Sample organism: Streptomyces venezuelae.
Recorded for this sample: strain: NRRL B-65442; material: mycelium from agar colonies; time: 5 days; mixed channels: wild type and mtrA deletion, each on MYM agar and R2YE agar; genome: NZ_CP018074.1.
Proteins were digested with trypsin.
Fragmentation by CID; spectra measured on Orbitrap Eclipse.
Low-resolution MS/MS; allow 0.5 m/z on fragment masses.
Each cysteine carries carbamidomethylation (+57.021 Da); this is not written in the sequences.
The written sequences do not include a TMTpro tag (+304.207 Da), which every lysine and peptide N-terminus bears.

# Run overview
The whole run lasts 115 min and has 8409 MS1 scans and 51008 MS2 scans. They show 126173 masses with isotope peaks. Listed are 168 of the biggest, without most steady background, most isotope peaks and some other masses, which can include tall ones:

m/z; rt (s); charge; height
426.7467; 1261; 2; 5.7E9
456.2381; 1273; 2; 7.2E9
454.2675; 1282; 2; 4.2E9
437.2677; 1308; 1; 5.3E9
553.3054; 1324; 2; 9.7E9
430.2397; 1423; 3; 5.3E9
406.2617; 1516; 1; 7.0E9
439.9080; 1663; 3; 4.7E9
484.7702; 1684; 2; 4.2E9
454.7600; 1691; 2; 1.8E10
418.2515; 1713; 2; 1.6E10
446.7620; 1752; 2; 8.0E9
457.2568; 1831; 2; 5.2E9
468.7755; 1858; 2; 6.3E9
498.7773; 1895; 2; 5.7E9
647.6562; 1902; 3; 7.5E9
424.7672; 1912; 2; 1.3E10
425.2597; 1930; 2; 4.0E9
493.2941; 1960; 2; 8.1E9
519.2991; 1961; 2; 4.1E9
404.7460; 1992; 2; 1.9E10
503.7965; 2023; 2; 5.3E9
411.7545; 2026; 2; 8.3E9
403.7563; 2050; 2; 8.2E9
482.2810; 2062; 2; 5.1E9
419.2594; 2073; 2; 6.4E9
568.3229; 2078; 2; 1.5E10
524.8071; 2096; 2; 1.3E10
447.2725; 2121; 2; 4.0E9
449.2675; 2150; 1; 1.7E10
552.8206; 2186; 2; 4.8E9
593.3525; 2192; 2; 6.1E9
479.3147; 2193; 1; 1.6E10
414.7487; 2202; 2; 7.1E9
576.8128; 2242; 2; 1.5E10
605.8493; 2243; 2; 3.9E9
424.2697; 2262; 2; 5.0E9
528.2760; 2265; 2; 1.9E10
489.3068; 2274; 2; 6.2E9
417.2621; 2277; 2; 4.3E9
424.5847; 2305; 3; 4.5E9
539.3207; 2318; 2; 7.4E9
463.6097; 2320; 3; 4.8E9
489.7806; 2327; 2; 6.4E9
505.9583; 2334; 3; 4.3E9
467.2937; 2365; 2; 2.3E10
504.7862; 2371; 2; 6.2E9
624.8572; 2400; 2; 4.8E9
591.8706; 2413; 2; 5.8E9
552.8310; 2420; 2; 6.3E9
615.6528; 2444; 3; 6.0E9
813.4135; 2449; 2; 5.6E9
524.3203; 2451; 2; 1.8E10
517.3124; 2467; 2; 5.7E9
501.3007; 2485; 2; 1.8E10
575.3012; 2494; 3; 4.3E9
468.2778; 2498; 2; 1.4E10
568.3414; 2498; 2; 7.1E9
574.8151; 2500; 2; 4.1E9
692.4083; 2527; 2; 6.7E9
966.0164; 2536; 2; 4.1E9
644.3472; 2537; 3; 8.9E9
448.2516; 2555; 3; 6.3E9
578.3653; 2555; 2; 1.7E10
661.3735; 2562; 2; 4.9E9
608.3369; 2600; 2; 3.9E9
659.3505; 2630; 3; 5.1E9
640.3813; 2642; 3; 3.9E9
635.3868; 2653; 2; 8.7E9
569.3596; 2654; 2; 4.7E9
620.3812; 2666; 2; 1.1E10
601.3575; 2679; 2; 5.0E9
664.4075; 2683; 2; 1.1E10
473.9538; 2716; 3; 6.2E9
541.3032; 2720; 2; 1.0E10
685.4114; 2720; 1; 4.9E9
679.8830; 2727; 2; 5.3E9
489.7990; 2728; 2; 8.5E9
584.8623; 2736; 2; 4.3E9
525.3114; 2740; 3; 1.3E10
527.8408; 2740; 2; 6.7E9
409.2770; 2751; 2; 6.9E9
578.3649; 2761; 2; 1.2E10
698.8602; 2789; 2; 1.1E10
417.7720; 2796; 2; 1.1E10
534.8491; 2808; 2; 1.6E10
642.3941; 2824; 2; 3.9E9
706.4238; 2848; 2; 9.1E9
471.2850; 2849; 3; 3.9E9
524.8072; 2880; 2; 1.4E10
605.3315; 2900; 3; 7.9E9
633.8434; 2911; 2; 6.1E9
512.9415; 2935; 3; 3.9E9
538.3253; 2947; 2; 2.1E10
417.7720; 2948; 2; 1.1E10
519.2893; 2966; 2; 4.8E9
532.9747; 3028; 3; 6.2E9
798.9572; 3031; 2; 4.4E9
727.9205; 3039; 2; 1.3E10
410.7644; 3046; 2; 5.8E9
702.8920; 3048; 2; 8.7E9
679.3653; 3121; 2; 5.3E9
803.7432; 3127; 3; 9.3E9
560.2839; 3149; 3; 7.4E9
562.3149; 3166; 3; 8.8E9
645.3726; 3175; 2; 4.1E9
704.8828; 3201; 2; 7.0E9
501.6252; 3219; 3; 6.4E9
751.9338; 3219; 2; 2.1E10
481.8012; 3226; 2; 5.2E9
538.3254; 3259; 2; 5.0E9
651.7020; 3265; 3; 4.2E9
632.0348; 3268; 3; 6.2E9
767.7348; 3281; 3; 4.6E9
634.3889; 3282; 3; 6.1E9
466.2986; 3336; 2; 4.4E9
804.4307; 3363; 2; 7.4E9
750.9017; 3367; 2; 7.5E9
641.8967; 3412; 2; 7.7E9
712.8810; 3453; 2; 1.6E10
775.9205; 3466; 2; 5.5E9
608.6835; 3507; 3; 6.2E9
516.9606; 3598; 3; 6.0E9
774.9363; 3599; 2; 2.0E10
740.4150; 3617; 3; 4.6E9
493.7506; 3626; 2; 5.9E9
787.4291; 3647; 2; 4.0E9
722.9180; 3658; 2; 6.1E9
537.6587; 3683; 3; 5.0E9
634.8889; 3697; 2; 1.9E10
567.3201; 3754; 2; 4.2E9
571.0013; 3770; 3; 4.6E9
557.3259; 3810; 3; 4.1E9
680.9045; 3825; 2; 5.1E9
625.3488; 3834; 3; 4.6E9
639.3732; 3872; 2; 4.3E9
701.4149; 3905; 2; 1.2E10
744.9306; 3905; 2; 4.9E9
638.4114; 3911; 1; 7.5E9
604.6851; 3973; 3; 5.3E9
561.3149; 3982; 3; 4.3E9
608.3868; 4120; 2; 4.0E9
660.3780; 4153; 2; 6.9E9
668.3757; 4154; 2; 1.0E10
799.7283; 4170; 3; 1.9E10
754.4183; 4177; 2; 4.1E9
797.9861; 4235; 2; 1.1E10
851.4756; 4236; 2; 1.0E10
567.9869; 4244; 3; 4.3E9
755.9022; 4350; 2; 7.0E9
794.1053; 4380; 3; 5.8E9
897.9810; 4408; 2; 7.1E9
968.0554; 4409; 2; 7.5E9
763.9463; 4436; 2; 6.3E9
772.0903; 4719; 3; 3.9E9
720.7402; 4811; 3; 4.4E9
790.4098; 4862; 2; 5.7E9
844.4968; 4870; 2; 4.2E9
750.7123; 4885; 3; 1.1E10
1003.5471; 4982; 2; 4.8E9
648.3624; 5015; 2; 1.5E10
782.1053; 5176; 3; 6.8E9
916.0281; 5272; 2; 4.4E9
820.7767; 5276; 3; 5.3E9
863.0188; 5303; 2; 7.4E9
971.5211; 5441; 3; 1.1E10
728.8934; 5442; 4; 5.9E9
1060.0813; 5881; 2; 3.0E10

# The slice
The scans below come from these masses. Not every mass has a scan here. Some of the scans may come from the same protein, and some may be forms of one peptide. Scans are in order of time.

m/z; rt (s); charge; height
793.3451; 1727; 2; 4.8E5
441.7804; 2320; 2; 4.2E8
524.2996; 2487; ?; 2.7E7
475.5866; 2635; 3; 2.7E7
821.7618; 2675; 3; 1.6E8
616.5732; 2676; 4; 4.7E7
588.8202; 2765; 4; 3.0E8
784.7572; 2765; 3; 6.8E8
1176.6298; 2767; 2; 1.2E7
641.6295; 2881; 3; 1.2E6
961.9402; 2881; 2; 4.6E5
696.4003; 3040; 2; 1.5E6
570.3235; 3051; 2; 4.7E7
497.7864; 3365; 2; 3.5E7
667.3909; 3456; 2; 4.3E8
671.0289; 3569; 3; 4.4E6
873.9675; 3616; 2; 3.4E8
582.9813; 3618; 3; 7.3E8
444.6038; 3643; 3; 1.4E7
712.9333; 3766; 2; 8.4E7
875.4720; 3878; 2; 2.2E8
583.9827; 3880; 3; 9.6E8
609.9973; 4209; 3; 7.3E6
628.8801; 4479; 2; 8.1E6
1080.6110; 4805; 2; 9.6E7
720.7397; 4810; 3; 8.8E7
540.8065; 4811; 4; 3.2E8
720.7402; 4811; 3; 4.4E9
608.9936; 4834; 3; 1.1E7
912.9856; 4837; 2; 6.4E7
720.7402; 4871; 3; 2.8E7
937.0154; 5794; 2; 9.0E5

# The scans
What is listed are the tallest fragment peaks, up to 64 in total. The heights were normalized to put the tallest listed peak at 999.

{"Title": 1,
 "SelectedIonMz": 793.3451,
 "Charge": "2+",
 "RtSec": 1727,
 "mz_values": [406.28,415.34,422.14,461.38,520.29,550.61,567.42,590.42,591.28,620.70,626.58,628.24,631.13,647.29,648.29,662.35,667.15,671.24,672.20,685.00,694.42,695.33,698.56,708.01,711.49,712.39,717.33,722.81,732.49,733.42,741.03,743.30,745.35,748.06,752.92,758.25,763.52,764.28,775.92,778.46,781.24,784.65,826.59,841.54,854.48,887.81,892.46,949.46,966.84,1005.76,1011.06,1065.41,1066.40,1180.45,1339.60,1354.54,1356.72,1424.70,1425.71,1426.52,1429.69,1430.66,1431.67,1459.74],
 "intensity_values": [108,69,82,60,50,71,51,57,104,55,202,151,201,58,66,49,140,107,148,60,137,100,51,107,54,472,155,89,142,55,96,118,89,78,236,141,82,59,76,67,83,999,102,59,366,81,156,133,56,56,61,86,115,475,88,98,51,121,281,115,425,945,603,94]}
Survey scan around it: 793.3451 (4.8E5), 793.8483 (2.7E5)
Rank 1: TGGM[Oxidation]CTHCEGR (prob. 0.35)
Protein: UvrABC system protein A (DEJ50_01230, A0A5P2CUT1), if the peptide is right
What each peak is:
m/z 406.28: b1
m/z 520.29: b3
m/z 667.15: b4
m/z 784.65: precursor-H2O 2+
m/z 1065.41: b7
m/z 1066.40: y8
m/z 1180.45: y10
m/z 1354.54: b9

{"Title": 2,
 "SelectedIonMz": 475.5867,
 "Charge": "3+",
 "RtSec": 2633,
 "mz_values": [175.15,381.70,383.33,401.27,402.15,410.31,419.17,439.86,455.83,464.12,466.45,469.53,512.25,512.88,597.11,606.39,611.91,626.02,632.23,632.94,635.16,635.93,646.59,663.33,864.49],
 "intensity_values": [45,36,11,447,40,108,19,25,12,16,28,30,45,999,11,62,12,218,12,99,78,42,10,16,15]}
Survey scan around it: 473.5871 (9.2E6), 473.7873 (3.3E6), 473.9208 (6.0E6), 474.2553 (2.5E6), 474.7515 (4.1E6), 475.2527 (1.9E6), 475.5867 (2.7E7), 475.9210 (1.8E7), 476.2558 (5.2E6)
Rank 1: SVDRFDPER (prob. 0.98)
Protein: B/F/G family RNA polymerase sigma-70 factor (DEJ46_12865, A0A5P2APX3)
What each peak is:
m/z 175.15: y1
m/z 381.70: b4 2+
m/z 401.27: y3
m/z 402.15: y3 iso1
m/z 410.31: y6 2+
m/z 512.88: b6 2+
m/z 606.39: b3
m/z 626.02: b8 2+
m/z 663.33: y5

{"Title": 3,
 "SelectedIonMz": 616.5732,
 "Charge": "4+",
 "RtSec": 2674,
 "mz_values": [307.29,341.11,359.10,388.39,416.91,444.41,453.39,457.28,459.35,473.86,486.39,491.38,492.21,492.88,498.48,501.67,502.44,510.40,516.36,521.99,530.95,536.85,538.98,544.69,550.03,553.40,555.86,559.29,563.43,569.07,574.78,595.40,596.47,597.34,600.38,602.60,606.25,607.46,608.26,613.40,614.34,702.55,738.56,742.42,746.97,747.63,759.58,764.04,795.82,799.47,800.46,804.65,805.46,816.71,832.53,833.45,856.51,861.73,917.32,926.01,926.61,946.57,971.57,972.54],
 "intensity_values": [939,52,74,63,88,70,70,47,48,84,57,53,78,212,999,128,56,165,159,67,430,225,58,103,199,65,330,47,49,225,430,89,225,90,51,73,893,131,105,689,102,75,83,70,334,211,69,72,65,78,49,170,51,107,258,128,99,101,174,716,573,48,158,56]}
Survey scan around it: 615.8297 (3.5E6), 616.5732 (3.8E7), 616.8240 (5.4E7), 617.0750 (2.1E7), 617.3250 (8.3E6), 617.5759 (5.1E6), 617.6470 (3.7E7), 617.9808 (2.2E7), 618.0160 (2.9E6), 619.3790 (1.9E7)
Rank 1: SVDPENNKDGGEPGGNIR (prob. 0.99)
Protein: Endonuclease/exonuclease/phosphatase (DEJ46_30345, A0A5P2AX83)
What each peak is:
m/z 307.29: y6 2+
m/z 416.91: b5 2+
m/z 459.35: y4
m/z 486.39: y10 2+
m/z 491.38: b2
m/z 516.36: y5
m/z 530.95: b7 2+
m/z 544.69: y13 3+
m/z 595.40: y6-H2O
m/z 596.47: y6-NH3
m/z 597.34: y6-NH3 iso1
m/z 606.25: b3
m/z 613.40: y6
m/z 614.34: y6 iso1
m/z 702.55: y11 2+
m/z 742.42: y7
m/z 746.97: b8 2+
m/z 759.58: y12 2+
m/z 799.47: y8
m/z 800.46: y8 iso1
m/z 804.65: b9 2+
m/z 816.71: y13 2+
m/z 832.53: b5
m/z 833.45: b5 iso1
m/z 856.51: y9
m/z 861.73: b11 2+
m/z 926.01: b12 2+
m/z 946.57: b6
m/z 971.57: y10
m/z 972.54: y10 iso1

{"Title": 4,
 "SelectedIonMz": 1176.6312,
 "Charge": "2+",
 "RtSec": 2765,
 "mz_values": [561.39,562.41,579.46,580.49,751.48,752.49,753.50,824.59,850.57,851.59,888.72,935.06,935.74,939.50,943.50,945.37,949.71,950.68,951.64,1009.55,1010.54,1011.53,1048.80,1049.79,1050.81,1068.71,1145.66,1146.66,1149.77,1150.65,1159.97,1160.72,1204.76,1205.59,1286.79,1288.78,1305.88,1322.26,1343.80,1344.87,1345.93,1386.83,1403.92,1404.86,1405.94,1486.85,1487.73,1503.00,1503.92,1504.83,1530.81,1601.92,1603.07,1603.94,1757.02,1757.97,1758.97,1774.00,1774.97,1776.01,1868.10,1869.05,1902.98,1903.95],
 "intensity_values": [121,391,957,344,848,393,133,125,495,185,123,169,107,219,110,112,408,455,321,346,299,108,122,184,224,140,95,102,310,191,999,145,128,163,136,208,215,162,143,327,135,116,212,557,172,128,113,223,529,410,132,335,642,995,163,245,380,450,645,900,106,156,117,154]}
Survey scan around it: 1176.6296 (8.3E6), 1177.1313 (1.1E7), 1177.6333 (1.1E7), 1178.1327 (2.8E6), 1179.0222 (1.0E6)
Rank 1: YQGGNNAGHTVVVGDQK (prob. 0.99)
Protein: Adenylosuccinate synthetase (purA, A0A5P2AU35)
What each peak is:
m/z 561.39: y2-H2O
m/z 562.41: y2-NH3
m/z 579.46: y2
m/z 580.49: y2 iso1
m/z 751.48: y4
m/z 752.49: y4 iso1
m/z 824.59: b5
m/z 850.57: y5
m/z 851.59: y5 iso1
m/z 949.71: y6
m/z 1009.55: b7
m/z 1048.80: y7
m/z 1149.77: y8
m/z 1150.65: y8 iso1
m/z 1286.79: y9
m/z 1343.80: y10
m/z 1386.83: b11-NH3
m/z 1403.92: b11
m/z 1601.92: b13
m/z 1757.02: y15
m/z 1774.00: b15
m/z 1868.10: y16-NH3

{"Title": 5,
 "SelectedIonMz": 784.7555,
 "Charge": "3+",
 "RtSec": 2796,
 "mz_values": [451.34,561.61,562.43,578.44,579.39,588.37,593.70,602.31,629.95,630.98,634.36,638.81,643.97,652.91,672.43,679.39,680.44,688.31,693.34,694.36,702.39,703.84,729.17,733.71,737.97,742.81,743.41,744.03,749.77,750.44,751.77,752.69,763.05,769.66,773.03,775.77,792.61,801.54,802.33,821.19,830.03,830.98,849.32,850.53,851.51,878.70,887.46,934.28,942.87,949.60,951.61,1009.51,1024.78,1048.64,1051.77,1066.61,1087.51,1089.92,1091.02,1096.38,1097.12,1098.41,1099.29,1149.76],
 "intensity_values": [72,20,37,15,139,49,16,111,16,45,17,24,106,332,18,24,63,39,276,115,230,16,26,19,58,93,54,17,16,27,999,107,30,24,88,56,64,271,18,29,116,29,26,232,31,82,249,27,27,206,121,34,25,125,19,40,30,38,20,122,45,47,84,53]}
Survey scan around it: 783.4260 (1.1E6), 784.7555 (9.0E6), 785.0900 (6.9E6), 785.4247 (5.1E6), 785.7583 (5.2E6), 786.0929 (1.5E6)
Same neutral mass as scan 4, in a different charge state. Shared peaks include scan 4's b7, y2, y5, y6, y7 and y8.
Rank 1: YQGGNNAGHTVVVGDQK (prob. 0.99)
Protein: Adenylosuccinate synthetase (purA, A0A5P2AU35)
What each peak is:
m/z 451.34: y1
m/z 579.39: y2
m/z 602.31: b9 2+
m/z 643.97: y9 2+ or b10-H2O 2+
m/z 652.91: b10 2+
m/z 693.34: b4-NH3 or b11-H2O 2+
m/z 702.39: b11 2+
m/z 742.81: b12-H2O 2+
m/z 751.77: b12 2+
m/z 801.54: b13 2+
m/z 830.03: b14 2+
m/z 850.53: y5
m/z 851.51: y5 iso1
m/z 878.70: b15-H2O 2+ or y15 2+
m/z 887.46: b15 2+
m/z 949.60: y6
m/z 951.61: b16 2+
m/z 1009.51: b7
m/z 1048.64: y7
m/z 1066.61: b8
m/z 1149.76: y8

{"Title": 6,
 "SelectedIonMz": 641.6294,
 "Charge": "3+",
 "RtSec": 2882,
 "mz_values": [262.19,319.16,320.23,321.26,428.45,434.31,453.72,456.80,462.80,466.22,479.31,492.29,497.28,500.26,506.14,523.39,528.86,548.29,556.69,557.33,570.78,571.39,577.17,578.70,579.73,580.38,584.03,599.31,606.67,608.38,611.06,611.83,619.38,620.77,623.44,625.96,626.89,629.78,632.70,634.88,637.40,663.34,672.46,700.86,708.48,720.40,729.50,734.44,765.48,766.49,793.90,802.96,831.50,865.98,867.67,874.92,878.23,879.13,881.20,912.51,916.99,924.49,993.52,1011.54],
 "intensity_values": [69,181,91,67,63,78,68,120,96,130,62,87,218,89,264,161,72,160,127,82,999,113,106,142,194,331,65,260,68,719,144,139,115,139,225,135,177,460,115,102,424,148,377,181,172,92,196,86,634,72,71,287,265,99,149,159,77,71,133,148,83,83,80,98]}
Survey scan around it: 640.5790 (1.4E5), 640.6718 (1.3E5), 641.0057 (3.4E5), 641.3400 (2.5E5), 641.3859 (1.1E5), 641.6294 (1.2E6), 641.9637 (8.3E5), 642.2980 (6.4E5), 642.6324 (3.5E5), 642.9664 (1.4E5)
Rank 1: SSCGGGGGSFGAGGGFGSR (prob. 0.99)
Protein: Keratin, type II cytoskeletal 1 (KRT1, P04264, Homo sapiens) (or a close relative), a common contaminant
What each peak is:
m/z 319.16: y3 or y7 2+
m/z 434.31: b7 2+
m/z 456.80: y10 2+
m/z 466.22: y4
m/z 479.31: b2
m/z 497.28: b9-H2O 2+
m/z 500.26: y11 2+
m/z 523.39: y5
m/z 528.86: y12 2+
m/z 557.33: y13 2+
m/z 570.78: b10-H2O 2+
m/z 580.38: y6
m/z 608.38: b11 2+
m/z 619.38: y7-H2O
m/z 637.40: y7
m/z 672.46: b13 2+
m/z 700.86: b14 2+
m/z 708.48: y8
m/z 720.40: b15-H2O 2+
m/z 729.50: b15 2+
m/z 765.48: y9
m/z 793.90: b16-H2O 2+
m/z 802.96: b16 2+
m/z 831.50: b17 2+
m/z 865.98: b18-H2O 2+
m/z 874.92: b18 2+
m/z 912.51: y10
m/z 924.49: b8
m/z 993.52: b9-H2O
m/z 1011.54: b9

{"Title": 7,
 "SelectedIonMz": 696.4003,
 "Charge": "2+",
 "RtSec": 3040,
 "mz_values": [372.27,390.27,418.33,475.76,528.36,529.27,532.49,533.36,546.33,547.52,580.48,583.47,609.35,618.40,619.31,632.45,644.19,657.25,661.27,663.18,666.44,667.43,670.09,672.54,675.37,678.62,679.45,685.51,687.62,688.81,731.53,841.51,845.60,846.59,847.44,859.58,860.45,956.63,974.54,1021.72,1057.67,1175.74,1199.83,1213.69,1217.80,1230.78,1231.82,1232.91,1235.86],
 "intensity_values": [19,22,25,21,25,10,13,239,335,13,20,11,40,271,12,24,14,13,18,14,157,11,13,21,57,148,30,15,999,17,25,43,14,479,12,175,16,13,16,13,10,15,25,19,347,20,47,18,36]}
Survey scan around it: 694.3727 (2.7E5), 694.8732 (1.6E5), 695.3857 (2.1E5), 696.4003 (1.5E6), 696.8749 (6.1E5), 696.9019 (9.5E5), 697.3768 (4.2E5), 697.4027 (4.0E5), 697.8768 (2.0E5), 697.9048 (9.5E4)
Rank 1: LDVVDASGRR (prob. 0.99)
Protein: Uncharacterized protein (DEJ46_34175, A0A5P2B5C4)
What each peak is:
m/z 390.27: a1
m/z 418.33: b1
m/z 528.36: y5-H2O
m/z 533.36: b2
m/z 546.33: y5
m/z 547.52: y5 iso1
m/z 632.45: b3
m/z 687.62: precursor-H2O 2+
m/z 731.53: b4
m/z 841.51: y8-H2O
m/z 846.59: b5
m/z 847.44: b5 iso1
m/z 859.58: y8
m/z 860.45: y8 iso1
m/z 1199.83: b9-H2O
m/z 1217.80: b9

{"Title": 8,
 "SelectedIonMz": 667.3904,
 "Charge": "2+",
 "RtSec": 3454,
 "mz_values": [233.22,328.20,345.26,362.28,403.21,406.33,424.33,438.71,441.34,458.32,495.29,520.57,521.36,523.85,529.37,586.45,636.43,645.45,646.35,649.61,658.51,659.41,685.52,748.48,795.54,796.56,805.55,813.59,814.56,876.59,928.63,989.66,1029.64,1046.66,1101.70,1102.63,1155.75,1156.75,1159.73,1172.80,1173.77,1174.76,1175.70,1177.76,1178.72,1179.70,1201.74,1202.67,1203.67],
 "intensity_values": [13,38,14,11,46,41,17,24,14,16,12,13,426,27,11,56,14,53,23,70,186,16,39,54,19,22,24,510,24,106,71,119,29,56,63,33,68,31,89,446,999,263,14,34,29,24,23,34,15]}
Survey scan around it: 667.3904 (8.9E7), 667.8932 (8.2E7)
Rank 1: TDQVGAIGLR (prob. 0.99)
Protein: Uncharacterized protein (DEJ46_34175, A0A5P2B5C4)
What each peak is:
m/z 328.20: y3-NH3
m/z 345.26: y3
m/z 406.33: b1
m/z 521.36: b2
m/z 586.45: y6
m/z 658.51: precursor-H2O 2+
m/z 685.52: y7
m/z 748.48: b4
m/z 796.56: y8-NH3
m/z 805.55: b5
m/z 813.59: y8
m/z 814.56: y8 iso1
m/z 876.59: b6
m/z 928.63: y9
m/z 989.66: b7
m/z 1029.64: b8-NH3
m/z 1046.66: b8
m/z 1159.73: b9

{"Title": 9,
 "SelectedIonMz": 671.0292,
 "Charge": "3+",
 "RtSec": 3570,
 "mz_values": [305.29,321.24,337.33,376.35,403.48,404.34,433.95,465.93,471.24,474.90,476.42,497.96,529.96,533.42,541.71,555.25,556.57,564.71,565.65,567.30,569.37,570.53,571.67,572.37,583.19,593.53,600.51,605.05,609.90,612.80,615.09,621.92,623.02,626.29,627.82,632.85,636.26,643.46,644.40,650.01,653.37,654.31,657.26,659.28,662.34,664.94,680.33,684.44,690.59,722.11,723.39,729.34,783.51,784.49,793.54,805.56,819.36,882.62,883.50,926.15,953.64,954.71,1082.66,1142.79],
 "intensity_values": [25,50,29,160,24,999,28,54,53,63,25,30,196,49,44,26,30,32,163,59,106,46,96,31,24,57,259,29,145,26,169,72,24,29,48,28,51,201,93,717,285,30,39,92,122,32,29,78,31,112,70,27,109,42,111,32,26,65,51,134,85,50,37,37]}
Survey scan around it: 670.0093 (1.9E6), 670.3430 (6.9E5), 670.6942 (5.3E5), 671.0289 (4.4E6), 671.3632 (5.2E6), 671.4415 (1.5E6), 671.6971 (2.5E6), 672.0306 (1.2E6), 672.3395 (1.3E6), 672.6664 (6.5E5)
Rank 1: M[Oxidation]DLLHQAVVDGHISR (prob. 0.99)
Protein: Dihydropyrimidinase (hydA, A0A5P2CP17)
What each peak is:
m/z 529.96: b6 2+
m/z 565.65: b7 2+
m/z 567.30: b2
m/z 569.37: y5
m/z 570.53: y5 iso1
m/z 609.90: y11 2+
m/z 615.09: b8 2+
m/z 662.34: b3-H2O
m/z 684.44: y6
m/z 722.11: b10 2+
m/z 783.51: y7
m/z 784.49: y7 iso1
m/z 793.54: b4
m/z 882.62: y8
m/z 953.64: y9
m/z 954.71: y9 iso1

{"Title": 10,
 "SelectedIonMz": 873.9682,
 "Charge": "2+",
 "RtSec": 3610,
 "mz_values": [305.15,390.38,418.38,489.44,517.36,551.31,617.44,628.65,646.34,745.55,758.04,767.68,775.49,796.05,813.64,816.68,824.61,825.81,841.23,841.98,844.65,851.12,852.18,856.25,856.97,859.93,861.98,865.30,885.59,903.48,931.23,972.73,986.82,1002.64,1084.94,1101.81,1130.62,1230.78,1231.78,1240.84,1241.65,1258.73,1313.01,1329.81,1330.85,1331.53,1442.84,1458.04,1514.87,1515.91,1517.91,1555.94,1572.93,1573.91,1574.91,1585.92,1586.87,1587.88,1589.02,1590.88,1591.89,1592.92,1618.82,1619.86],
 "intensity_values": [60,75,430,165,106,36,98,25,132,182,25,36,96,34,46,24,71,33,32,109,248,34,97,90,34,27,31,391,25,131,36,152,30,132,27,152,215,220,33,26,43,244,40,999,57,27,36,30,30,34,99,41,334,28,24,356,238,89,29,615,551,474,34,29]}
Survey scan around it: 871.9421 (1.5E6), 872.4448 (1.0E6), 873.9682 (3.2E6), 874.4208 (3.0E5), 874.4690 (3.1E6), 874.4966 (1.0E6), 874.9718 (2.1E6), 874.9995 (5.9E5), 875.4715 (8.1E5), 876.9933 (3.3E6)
Rank 1: IAQQVQEEVQDR (prob. 0.99)
Protein: PadR family transcriptional regulator (DEJ46_12715, A0A5P2AQI2)
What each peak is:
m/z 390.38: a1
m/z 418.38: b1 or y3
m/z 489.44: b2
m/z 517.36: y4
m/z 617.44: b3
m/z 646.34: y5
m/z 745.55: b4
m/z 775.49: y6
m/z 816.68: a5
m/z 844.65: b5
m/z 865.30: precursor-H2O 2+
m/z 885.59: y7-H2O
m/z 903.48: y7
m/z 972.73: b6
m/z 1002.64: y8
m/z 1101.81: b7
m/z 1130.62: y9
m/z 1230.78: b8
m/z 1231.78: b8 iso1
m/z 1240.84: y10-H2O
m/z 1241.65: y10-NH3
m/z 1258.73: y10
m/z 1329.81: y11 or b9
m/z 1458.04: b10
m/z 1555.94: b11-NH3
m/z 1572.93: b11
m/z 1573.91: b11 iso1

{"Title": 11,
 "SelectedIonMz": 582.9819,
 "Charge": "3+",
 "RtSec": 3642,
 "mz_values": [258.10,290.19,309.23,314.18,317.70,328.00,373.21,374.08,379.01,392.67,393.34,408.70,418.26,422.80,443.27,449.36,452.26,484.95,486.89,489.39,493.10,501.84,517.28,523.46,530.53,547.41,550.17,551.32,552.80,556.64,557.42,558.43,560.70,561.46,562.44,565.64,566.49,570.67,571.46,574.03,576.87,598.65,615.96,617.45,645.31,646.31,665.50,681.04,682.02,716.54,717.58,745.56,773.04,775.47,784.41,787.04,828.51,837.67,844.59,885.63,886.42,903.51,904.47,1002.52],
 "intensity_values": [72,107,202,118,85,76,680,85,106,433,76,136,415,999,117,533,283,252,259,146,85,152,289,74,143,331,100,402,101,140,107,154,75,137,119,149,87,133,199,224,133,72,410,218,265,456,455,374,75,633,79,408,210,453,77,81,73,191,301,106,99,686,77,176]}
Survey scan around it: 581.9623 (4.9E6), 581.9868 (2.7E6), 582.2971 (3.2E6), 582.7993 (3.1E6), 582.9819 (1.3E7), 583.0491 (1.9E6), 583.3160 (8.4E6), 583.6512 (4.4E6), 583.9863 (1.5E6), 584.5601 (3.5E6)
Same neutral mass as scan 10, at another charge. Recurring here: that scan's b3, b4, b5, y4, y5, y6, y7 and y8.
Rank 1: IAQQVQEEVQDR (prob. 0.99)
Protein: PadR family transcriptional regulator (DEJ46_12715, A0A5P2AQI2)
What each peak is:
m/z 290.19: y2
m/z 418.26: y3
m/z 452.26: y7 2+
m/z 486.89: b6 2+
m/z 489.39: b2
m/z 501.84: y8 2+
m/z 517.28: y4
m/z 551.32: b7 2+
m/z 615.96: b8 2+
m/z 617.45: b3
m/z 646.31: y5
m/z 665.50: y11 2+ or b9 2+
m/z 745.56: b4
m/z 775.47: y6
m/z 787.04: b11 2+
m/z 844.59: b5
m/z 903.51: y7
m/z 904.47: y7 iso1
m/z 1002.52: y8

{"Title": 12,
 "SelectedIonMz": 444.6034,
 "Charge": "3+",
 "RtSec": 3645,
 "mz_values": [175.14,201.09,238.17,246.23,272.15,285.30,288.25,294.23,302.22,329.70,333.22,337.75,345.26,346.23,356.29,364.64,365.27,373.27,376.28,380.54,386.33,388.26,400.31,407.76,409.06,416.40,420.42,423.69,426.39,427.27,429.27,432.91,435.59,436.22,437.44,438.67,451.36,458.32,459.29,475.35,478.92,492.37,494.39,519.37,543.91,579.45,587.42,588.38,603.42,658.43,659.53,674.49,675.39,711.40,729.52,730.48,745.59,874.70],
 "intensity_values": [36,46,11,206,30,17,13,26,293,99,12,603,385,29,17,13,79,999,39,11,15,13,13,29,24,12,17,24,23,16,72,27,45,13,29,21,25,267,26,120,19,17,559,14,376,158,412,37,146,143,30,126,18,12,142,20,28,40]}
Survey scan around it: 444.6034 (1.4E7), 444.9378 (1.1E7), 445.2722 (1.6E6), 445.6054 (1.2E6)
Rank 1: AVQAAELVAR (prob. 0.99)
Protein: YihY/virulence factor BrkB family protein (DEJ46_08780, A0A5P2ANN1)
What each peak is:
m/z 175.14: y1
m/z 246.23: y2
m/z 294.23: y5 2+
m/z 302.22: b3 2+
m/z 329.70: y6 2+
m/z 337.75: b4 2+
m/z 345.26: y3
m/z 365.27: y7 2+
m/z 373.27: b5 2+
m/z 376.28: b1
m/z 458.32: y4
m/z 459.29: y4 iso1
m/z 475.35: b2
m/z 494.39: b7 2+
m/z 543.91: b8 2+
m/z 579.45: b9 2+
m/z 587.42: y5
m/z 588.38: y5 iso1
m/z 603.42: b3
m/z 658.43: y6
m/z 659.53: y6 iso1
m/z 674.49: b4
m/z 675.39: b4 iso1
m/z 729.52: y7
m/z 730.48: y7 iso1
m/z 745.59: b5

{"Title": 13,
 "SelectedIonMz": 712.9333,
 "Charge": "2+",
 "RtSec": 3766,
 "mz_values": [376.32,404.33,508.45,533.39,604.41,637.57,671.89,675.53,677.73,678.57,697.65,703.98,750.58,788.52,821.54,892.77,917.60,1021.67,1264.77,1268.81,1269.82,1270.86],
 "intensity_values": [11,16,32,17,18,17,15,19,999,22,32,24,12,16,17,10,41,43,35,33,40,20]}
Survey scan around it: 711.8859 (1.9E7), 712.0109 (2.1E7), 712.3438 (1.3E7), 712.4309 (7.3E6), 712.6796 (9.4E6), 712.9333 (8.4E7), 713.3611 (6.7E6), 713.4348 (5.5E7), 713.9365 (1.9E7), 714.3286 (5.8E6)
Rank 1: VEAALEGK (prob. 0.90)
Protein: Adenylosuccinate synthetase (purA, A0A5P2AU35)
What each peak is:
m/z 376.32: a1
m/z 404.33: b1
m/z 508.45: y2
m/z 533.39: b2
m/z 604.41: b3
m/z 675.53: b4
m/z 703.98: precursor-H2O 2+
m/z 788.52: b5
m/z 917.60: b6
m/z 1021.67: y7

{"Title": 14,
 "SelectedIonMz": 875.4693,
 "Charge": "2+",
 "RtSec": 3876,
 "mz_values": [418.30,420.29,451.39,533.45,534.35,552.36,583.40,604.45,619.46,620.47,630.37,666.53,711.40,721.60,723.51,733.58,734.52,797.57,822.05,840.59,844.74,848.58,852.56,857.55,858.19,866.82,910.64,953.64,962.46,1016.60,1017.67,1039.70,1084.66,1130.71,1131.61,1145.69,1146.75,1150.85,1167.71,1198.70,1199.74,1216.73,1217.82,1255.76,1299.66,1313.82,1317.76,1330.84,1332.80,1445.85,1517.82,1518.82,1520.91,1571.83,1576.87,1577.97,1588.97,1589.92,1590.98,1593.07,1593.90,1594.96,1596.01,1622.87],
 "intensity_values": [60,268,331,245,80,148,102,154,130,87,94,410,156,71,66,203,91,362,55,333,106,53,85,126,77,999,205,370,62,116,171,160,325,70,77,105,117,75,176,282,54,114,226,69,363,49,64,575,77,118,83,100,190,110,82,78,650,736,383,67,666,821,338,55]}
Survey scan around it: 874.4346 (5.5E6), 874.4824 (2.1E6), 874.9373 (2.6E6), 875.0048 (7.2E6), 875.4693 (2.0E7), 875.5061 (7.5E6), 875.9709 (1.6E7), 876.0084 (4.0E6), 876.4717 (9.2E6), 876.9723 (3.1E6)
Rank 1: DYQELMNTK (prob. 0.99)
Protein: Keratin, type II cytoskeletal 1 (KRT1, P04264, Homo sapiens) (or a close relative), a common contaminant
What each peak is:
m/z 420.29: b1
m/z 451.39: y1
m/z 552.36: y2
m/z 583.40: b2
m/z 666.53: y3
m/z 711.40: b3
m/z 797.57: y4
m/z 840.59: b4
m/z 866.82: precursor-H2O 2+
m/z 910.64: y5
m/z 953.64: b5
m/z 1039.70: y6
m/z 1084.66: b6
m/z 1150.85: y7-NH3
m/z 1167.71: y7
m/z 1198.70: b7
m/z 1199.74: b7 iso1
m/z 1299.66: b8
m/z 1313.82: y8-NH3
m/z 1330.84: y8

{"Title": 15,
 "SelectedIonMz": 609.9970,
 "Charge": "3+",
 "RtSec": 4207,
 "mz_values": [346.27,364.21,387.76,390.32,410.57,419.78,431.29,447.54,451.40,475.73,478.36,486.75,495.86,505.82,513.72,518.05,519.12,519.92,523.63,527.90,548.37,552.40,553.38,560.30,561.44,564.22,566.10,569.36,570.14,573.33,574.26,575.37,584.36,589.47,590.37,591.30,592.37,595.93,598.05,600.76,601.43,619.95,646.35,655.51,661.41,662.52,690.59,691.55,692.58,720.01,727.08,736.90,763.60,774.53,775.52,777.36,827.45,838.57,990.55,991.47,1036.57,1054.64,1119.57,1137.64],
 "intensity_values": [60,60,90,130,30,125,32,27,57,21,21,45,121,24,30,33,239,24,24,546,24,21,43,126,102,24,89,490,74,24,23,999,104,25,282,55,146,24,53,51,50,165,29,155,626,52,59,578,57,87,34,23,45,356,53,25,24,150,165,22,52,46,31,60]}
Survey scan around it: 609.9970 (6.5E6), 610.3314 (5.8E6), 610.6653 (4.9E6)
Rank 1: SSLVFDTIAAESQR (prob. 0.99)
Protein: UvrABC system protein A (DEJ50_01230, A0A5P2CUT1)
What each peak is:
m/z 387.76: y7 2+
m/z 390.32: y3
m/z 451.40: a2
m/z 495.86: y9 2+
m/z 519.12: b7-H2O 2+
m/z 527.90: b7 2+
m/z 560.30: y10-H2O 2+
m/z 569.36: y10 2+
m/z 573.33: y5-NH3
m/z 575.37: b8-H2O 2+
m/z 584.36: b8 2+
m/z 590.37: y5
m/z 591.30: y5 iso1
m/z 592.37: b3
m/z 619.95: b9 2+
m/z 655.51: b10 2+
m/z 661.41: y6
m/z 662.52: y6 iso1
m/z 691.55: b4
m/z 692.58: b4 iso1
m/z 720.01: b11 2+
m/z 763.60: b12 2+
m/z 774.53: y7
m/z 775.52: y7 iso1
m/z 838.57: b5
m/z 990.55: y9
m/z 991.47: y9 iso1
m/z 1054.64: b7
m/z 1119.57: y10-H2O
m/z 1137.64: y10

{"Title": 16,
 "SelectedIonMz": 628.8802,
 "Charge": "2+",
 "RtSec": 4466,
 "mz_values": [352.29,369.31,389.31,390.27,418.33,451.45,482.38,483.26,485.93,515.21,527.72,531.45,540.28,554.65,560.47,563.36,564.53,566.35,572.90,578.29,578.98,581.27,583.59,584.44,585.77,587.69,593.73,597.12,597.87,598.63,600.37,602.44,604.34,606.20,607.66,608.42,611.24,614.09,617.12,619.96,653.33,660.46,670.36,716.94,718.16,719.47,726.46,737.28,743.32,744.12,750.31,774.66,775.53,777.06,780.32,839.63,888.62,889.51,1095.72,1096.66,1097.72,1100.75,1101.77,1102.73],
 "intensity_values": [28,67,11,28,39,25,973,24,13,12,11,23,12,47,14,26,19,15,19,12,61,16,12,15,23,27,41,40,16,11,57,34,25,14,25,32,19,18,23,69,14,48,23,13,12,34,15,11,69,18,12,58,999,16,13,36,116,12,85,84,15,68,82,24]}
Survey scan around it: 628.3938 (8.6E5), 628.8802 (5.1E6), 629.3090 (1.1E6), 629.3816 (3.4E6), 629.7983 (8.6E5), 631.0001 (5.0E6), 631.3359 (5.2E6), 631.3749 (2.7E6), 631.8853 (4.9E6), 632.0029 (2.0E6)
Rank 1: LLEDLPPR (prob. 0.98)
Protein: B/F/G family RNA polymerase sigma-70 factor (DEJ46_12865, A0A5P2APX3)
What each peak is:
m/z 352.29: y3-NH3
m/z 369.31: y3
m/z 390.27: a1
m/z 418.33: b1
m/z 482.38: y4
m/z 483.26: y4 iso1
m/z 531.45: b2
m/z 619.96: precursor-H2O 2+
m/z 660.46: b3
m/z 775.53: b4
m/z 839.63: y7
m/z 888.62: b5
m/z 889.51: b5 iso1

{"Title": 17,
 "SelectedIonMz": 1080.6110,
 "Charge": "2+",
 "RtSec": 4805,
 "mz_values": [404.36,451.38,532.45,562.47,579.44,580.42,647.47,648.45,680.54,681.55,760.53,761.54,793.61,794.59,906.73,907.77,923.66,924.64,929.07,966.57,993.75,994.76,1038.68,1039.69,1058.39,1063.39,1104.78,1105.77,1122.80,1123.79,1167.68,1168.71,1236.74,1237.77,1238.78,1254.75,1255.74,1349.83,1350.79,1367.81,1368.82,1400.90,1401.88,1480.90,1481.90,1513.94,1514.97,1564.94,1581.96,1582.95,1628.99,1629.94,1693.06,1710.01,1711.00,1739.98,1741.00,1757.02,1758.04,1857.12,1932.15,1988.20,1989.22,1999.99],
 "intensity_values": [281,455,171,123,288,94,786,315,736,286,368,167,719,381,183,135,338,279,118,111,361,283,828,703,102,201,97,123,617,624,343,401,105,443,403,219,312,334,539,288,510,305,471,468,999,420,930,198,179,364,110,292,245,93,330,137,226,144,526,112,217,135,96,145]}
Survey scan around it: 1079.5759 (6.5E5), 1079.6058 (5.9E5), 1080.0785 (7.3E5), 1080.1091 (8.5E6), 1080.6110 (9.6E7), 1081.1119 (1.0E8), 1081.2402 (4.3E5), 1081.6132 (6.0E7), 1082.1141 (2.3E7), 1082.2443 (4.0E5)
Rank 1: VQDLYDESILTQK (prob. 0.90)
Protein: Adenylosuccinate synthetase (purA, A0A5P2AU35)
What each peak is:
m/z 404.36: b1
m/z 451.38: y1
m/z 532.45: b2
m/z 579.44: y2
m/z 580.42: y2 iso1
m/z 647.47: b3
m/z 648.45: b3 iso1
m/z 680.54: y3
m/z 681.55: y3 iso1
m/z 760.53: b4
m/z 761.54: b4 iso1
m/z 793.61: y4
m/z 794.59: y4 iso1
m/z 906.73: y5
m/z 907.77: y5 iso1
m/z 923.66: b5
m/z 993.75: y6
m/z 994.76: y6 iso1
m/z 1038.68: b6
m/z 1104.78: y7-H2O
m/z 1105.77: y7-NH3
m/z 1122.80: y7
m/z 1167.68: b7
m/z 1236.74: b8-H2O
m/z 1237.77: y8
m/z 1238.78: y8 iso1
m/z 1254.75: b8
m/z 1349.83: b9-H2O
m/z 1350.79: b9-NH3
m/z 1367.81: b9
m/z 1400.90: y9
m/z 1480.90: b10
m/z 1513.94: y10
m/z 1564.94: b11-NH3
m/z 1581.96: b11
m/z 1628.99: y11
m/z 1693.06: b12-NH3
m/z 1710.01: b12
m/z 1739.98: y12-NH3
m/z 1757.02: y12

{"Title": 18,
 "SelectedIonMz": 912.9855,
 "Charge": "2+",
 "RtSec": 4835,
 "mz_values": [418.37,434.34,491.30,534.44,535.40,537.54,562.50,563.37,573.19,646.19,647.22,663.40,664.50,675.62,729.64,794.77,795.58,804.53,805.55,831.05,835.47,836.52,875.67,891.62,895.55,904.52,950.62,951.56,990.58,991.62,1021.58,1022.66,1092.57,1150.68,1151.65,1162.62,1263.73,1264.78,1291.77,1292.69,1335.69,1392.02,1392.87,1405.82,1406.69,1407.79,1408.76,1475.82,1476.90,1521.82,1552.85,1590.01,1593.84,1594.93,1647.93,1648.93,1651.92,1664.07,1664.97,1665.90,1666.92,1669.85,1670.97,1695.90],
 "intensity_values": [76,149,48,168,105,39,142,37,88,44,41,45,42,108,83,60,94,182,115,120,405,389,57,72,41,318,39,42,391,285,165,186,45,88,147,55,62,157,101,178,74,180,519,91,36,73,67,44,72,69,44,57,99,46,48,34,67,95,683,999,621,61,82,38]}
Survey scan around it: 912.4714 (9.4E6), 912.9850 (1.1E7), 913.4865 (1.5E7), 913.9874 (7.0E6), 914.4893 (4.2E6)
Rank 1: EGALEADTAELFVR (prob. 0.99)
Protein: Uncharacterized protein (DEJ46_34175, A0A5P2B5C4)
What each peak is:
m/z 418.37: y7 2+
m/z 434.34: b1
m/z 491.30: b2
m/z 534.44: y4 or a3
m/z 562.50: b3
m/z 563.37: b3 iso1
m/z 663.40: y5
m/z 675.62: b4
m/z 804.53: b5
m/z 805.55: b5 iso1
m/z 835.47: y7
m/z 875.67: b6
m/z 950.62: y8
m/z 990.58: b7
m/z 991.62: b7 iso1
m/z 1021.58: y9
m/z 1150.68: y10
m/z 1162.62: b9
m/z 1291.77: b10

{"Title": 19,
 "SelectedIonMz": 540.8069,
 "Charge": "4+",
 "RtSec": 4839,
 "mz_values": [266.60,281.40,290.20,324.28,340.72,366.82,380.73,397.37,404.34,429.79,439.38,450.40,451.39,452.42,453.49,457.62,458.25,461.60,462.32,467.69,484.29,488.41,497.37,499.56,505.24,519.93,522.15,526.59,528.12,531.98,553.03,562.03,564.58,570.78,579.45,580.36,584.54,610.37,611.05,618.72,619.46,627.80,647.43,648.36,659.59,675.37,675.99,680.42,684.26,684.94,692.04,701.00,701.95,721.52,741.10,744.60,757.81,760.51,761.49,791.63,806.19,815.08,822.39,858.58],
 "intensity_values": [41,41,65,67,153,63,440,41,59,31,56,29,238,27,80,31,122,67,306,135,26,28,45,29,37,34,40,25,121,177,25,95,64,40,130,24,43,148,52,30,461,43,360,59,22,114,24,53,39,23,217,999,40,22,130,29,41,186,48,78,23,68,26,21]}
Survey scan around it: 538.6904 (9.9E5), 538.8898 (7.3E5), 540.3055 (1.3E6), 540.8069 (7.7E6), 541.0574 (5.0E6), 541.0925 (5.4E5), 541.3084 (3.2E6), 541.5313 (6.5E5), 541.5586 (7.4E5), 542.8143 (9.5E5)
The same neutral mass as scan 17, in a different charge state. Recurring here: that scan's b1, b3, b4, y1, y2 and y3.
Rank 1: VQDLYDESILTQK (prob. 0.99)
Protein: Adenylosuccinate synthetase (purA, A0A5P2AU35)
What each peak is:
m/z 340.72: y3 2+
m/z 380.73: b4 2+
m/z 404.34: b1
m/z 451.39: y1
m/z 452.42: y1 iso1
m/z 462.32: b5 2+
m/z 497.37: y6 2+
m/z 562.03: y7 2+
m/z 579.45: y2
m/z 580.36: y2 iso1
m/z 610.37: y8-H2O 2+
m/z 619.46: a3 or y8 2+
m/z 647.43: b3
m/z 648.36: b3 iso1
m/z 675.37: b9-H2O 2+
m/z 680.42: y3
m/z 692.04: y9-H2O 2+
m/z 701.00: y9 2+
m/z 741.10: b10 2+
m/z 760.51: b4
m/z 761.49: b4 iso1
m/z 815.08: y11 2+

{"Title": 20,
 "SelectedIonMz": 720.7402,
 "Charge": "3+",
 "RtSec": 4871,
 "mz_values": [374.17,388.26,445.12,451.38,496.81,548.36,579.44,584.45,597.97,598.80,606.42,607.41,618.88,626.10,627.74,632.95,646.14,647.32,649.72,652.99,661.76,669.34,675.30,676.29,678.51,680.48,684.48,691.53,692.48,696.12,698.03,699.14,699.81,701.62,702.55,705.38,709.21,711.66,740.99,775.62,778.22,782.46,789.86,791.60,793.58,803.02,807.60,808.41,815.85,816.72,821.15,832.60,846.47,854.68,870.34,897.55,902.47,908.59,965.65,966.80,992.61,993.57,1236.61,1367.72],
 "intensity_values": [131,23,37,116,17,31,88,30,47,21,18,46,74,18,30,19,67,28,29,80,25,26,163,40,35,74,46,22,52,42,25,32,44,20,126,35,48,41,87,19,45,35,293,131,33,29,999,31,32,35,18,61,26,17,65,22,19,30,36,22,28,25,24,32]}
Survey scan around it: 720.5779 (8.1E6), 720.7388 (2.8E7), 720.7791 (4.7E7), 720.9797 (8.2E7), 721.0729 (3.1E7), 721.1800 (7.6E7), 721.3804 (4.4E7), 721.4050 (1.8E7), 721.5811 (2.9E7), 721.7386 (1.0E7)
The same neutral mass as scan 19, in a different charge state. The peaks in common include scan 19's b10 2+, y1, y2 and y3.
Rank 1: VQDLYDESILTQK (prob. 0.90)
Protein: Adenylosuccinate synthetase (purA, A0A5P2AU35)
What each peak is:
m/z 451.38: y1
m/z 579.44: y2
m/z 584.45: b7 2+
m/z 675.30: b9-H2O 2+
m/z 680.48: y3
m/z 684.48: b9 2+
m/z 740.99: b10 2+
m/z 791.60: b11 2+
m/z 793.58: y4
m/z 1236.61: b8-H2O
m/z 1367.72: b9

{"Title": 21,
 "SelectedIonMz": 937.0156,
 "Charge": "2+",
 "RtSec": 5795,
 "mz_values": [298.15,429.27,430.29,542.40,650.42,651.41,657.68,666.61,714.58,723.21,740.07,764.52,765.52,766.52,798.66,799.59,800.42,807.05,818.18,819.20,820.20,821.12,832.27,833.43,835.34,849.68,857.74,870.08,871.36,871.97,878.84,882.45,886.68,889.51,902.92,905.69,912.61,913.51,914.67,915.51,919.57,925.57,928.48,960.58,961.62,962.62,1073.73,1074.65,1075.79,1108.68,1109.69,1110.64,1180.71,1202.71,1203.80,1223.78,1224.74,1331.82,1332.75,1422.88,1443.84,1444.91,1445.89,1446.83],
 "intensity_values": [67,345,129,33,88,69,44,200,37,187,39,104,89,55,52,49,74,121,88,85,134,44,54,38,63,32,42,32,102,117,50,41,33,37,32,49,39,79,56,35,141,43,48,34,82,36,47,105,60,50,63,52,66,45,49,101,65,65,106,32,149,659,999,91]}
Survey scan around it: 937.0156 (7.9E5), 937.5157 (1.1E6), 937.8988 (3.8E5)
Rank 1: no confident match

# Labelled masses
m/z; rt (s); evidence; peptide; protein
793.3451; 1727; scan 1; TGGM[Oxidation]CTHCEGR (only a guess); UvrABC system protein A (A0A5P2CUT1), if the peptide is right
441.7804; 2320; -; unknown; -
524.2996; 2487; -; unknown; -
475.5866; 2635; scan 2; SVDRFDPER; B/F/G family RNA polymerase sigma-70 factor (A0A5P2APX3)
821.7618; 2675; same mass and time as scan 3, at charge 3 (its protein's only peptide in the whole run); SVDPENNKDGGEPGGNIR; Endonuclease/exonuclease/phosphatase (A0A5P2AX83) (rests on one peptide)
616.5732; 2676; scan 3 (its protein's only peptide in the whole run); SVDPENNKDGGEPGGNIR; Endonuclease/exonuclease/phosphatase (A0A5P2AX83) (rests on one peptide)
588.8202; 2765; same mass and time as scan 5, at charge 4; YQGGNNAGHTVVVGDQK; purA
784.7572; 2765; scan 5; YQGGNNAGHTVVVGDQK; purA
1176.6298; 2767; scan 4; YQGGNNAGHTVVVGDQK; purA
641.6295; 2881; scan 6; SSCGGGGGSFGAGGGFGSR; KRT1 of Homo sapiens (or a close relative), a contaminant
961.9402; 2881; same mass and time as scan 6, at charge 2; SSCGGGGGSFGAGGGFGSR; KRT1 of Homo sapiens (or a close relative), a contaminant
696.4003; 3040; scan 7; LDVVDASGRR; Uncharacterized protein (A0A5P2B5C4)
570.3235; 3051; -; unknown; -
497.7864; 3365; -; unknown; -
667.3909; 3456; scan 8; TDQVGAIGLR; Uncharacterized protein (A0A5P2B5C4)
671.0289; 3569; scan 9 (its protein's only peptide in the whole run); M[Oxidation]DLLHQAVVDGHISR; hydA (rests on one peptide)
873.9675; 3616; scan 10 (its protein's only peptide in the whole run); IAQQVQEEVQDR; PadR family transcriptional regulator (A0A5P2AQI2) (rests on one peptide)
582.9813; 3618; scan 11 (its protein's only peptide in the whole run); IAQQVQEEVQDR; PadR family transcriptional regulator (A0A5P2AQI2) (rests on one peptide)
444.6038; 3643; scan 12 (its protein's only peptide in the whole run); AVQAAELVAR; YihY/virulence factor BrkB family protein (A0A5P2ANN1) (rests on one peptide)
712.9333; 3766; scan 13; VEAALEGK; purA
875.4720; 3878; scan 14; DYQELMNTK; KRT1 of Homo sapiens (or a close relative), a contaminant
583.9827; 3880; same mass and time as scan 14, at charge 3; DYQELMNTK; KRT1 of Homo sapiens (or a close relative), a contaminant
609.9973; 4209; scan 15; SSLVFDTIAAESQR; UvrABC system protein A (A0A5P2CUT1)
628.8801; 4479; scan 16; LLEDLPPR; B/F/G family RNA polymerase sigma-70 factor (A0A5P2APX3)
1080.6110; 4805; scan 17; VQDLYDESILTQK; purA
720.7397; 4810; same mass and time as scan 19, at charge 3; VQDLYDESILTQK; purA
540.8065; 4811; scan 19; VQDLYDESILTQK; purA
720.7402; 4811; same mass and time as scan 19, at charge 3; VQDLYDESILTQK; purA
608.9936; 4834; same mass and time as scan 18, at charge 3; EGALEADTAELFVR; Uncharacterized protein (A0A5P2B5C4)
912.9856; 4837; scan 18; EGALEADTAELFVR; Uncharacterized protein (A0A5P2B5C4)
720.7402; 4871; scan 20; VQDLYDESILTQK; purA
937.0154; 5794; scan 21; unknown; -

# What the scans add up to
- Scans 2 and 16: 2 peptides of B/F/G family RNA polymerase sigma-70 factor (DEJ46_12865, A0A5P2APX3). These scans cover residues 167-175 and 296-303 of its 351 residues.
- Scans 4, 5, 13, 17, 19 and 20: 3 peptides of Adenylosuccinate synthetase (purA, A0A5P2AU35). These scans cover residues 33-49 and 147-167 of its 427 residues.
- Scans 6 and 14: 2 peptides of Keratin, type II cytoskeletal 1 (KRT1, P04264, Homo sapiens), a common contaminant. These scans cover residues 47-65 and 464-472 of its 644 residues.
- Scans 7, 8 and 18: 3 peptides of Uncharacterized protein (DEJ46_34175, A0A5P2B5C4). These scans cover residues 195-208, 372-381 and 415-424 of its 449 residues.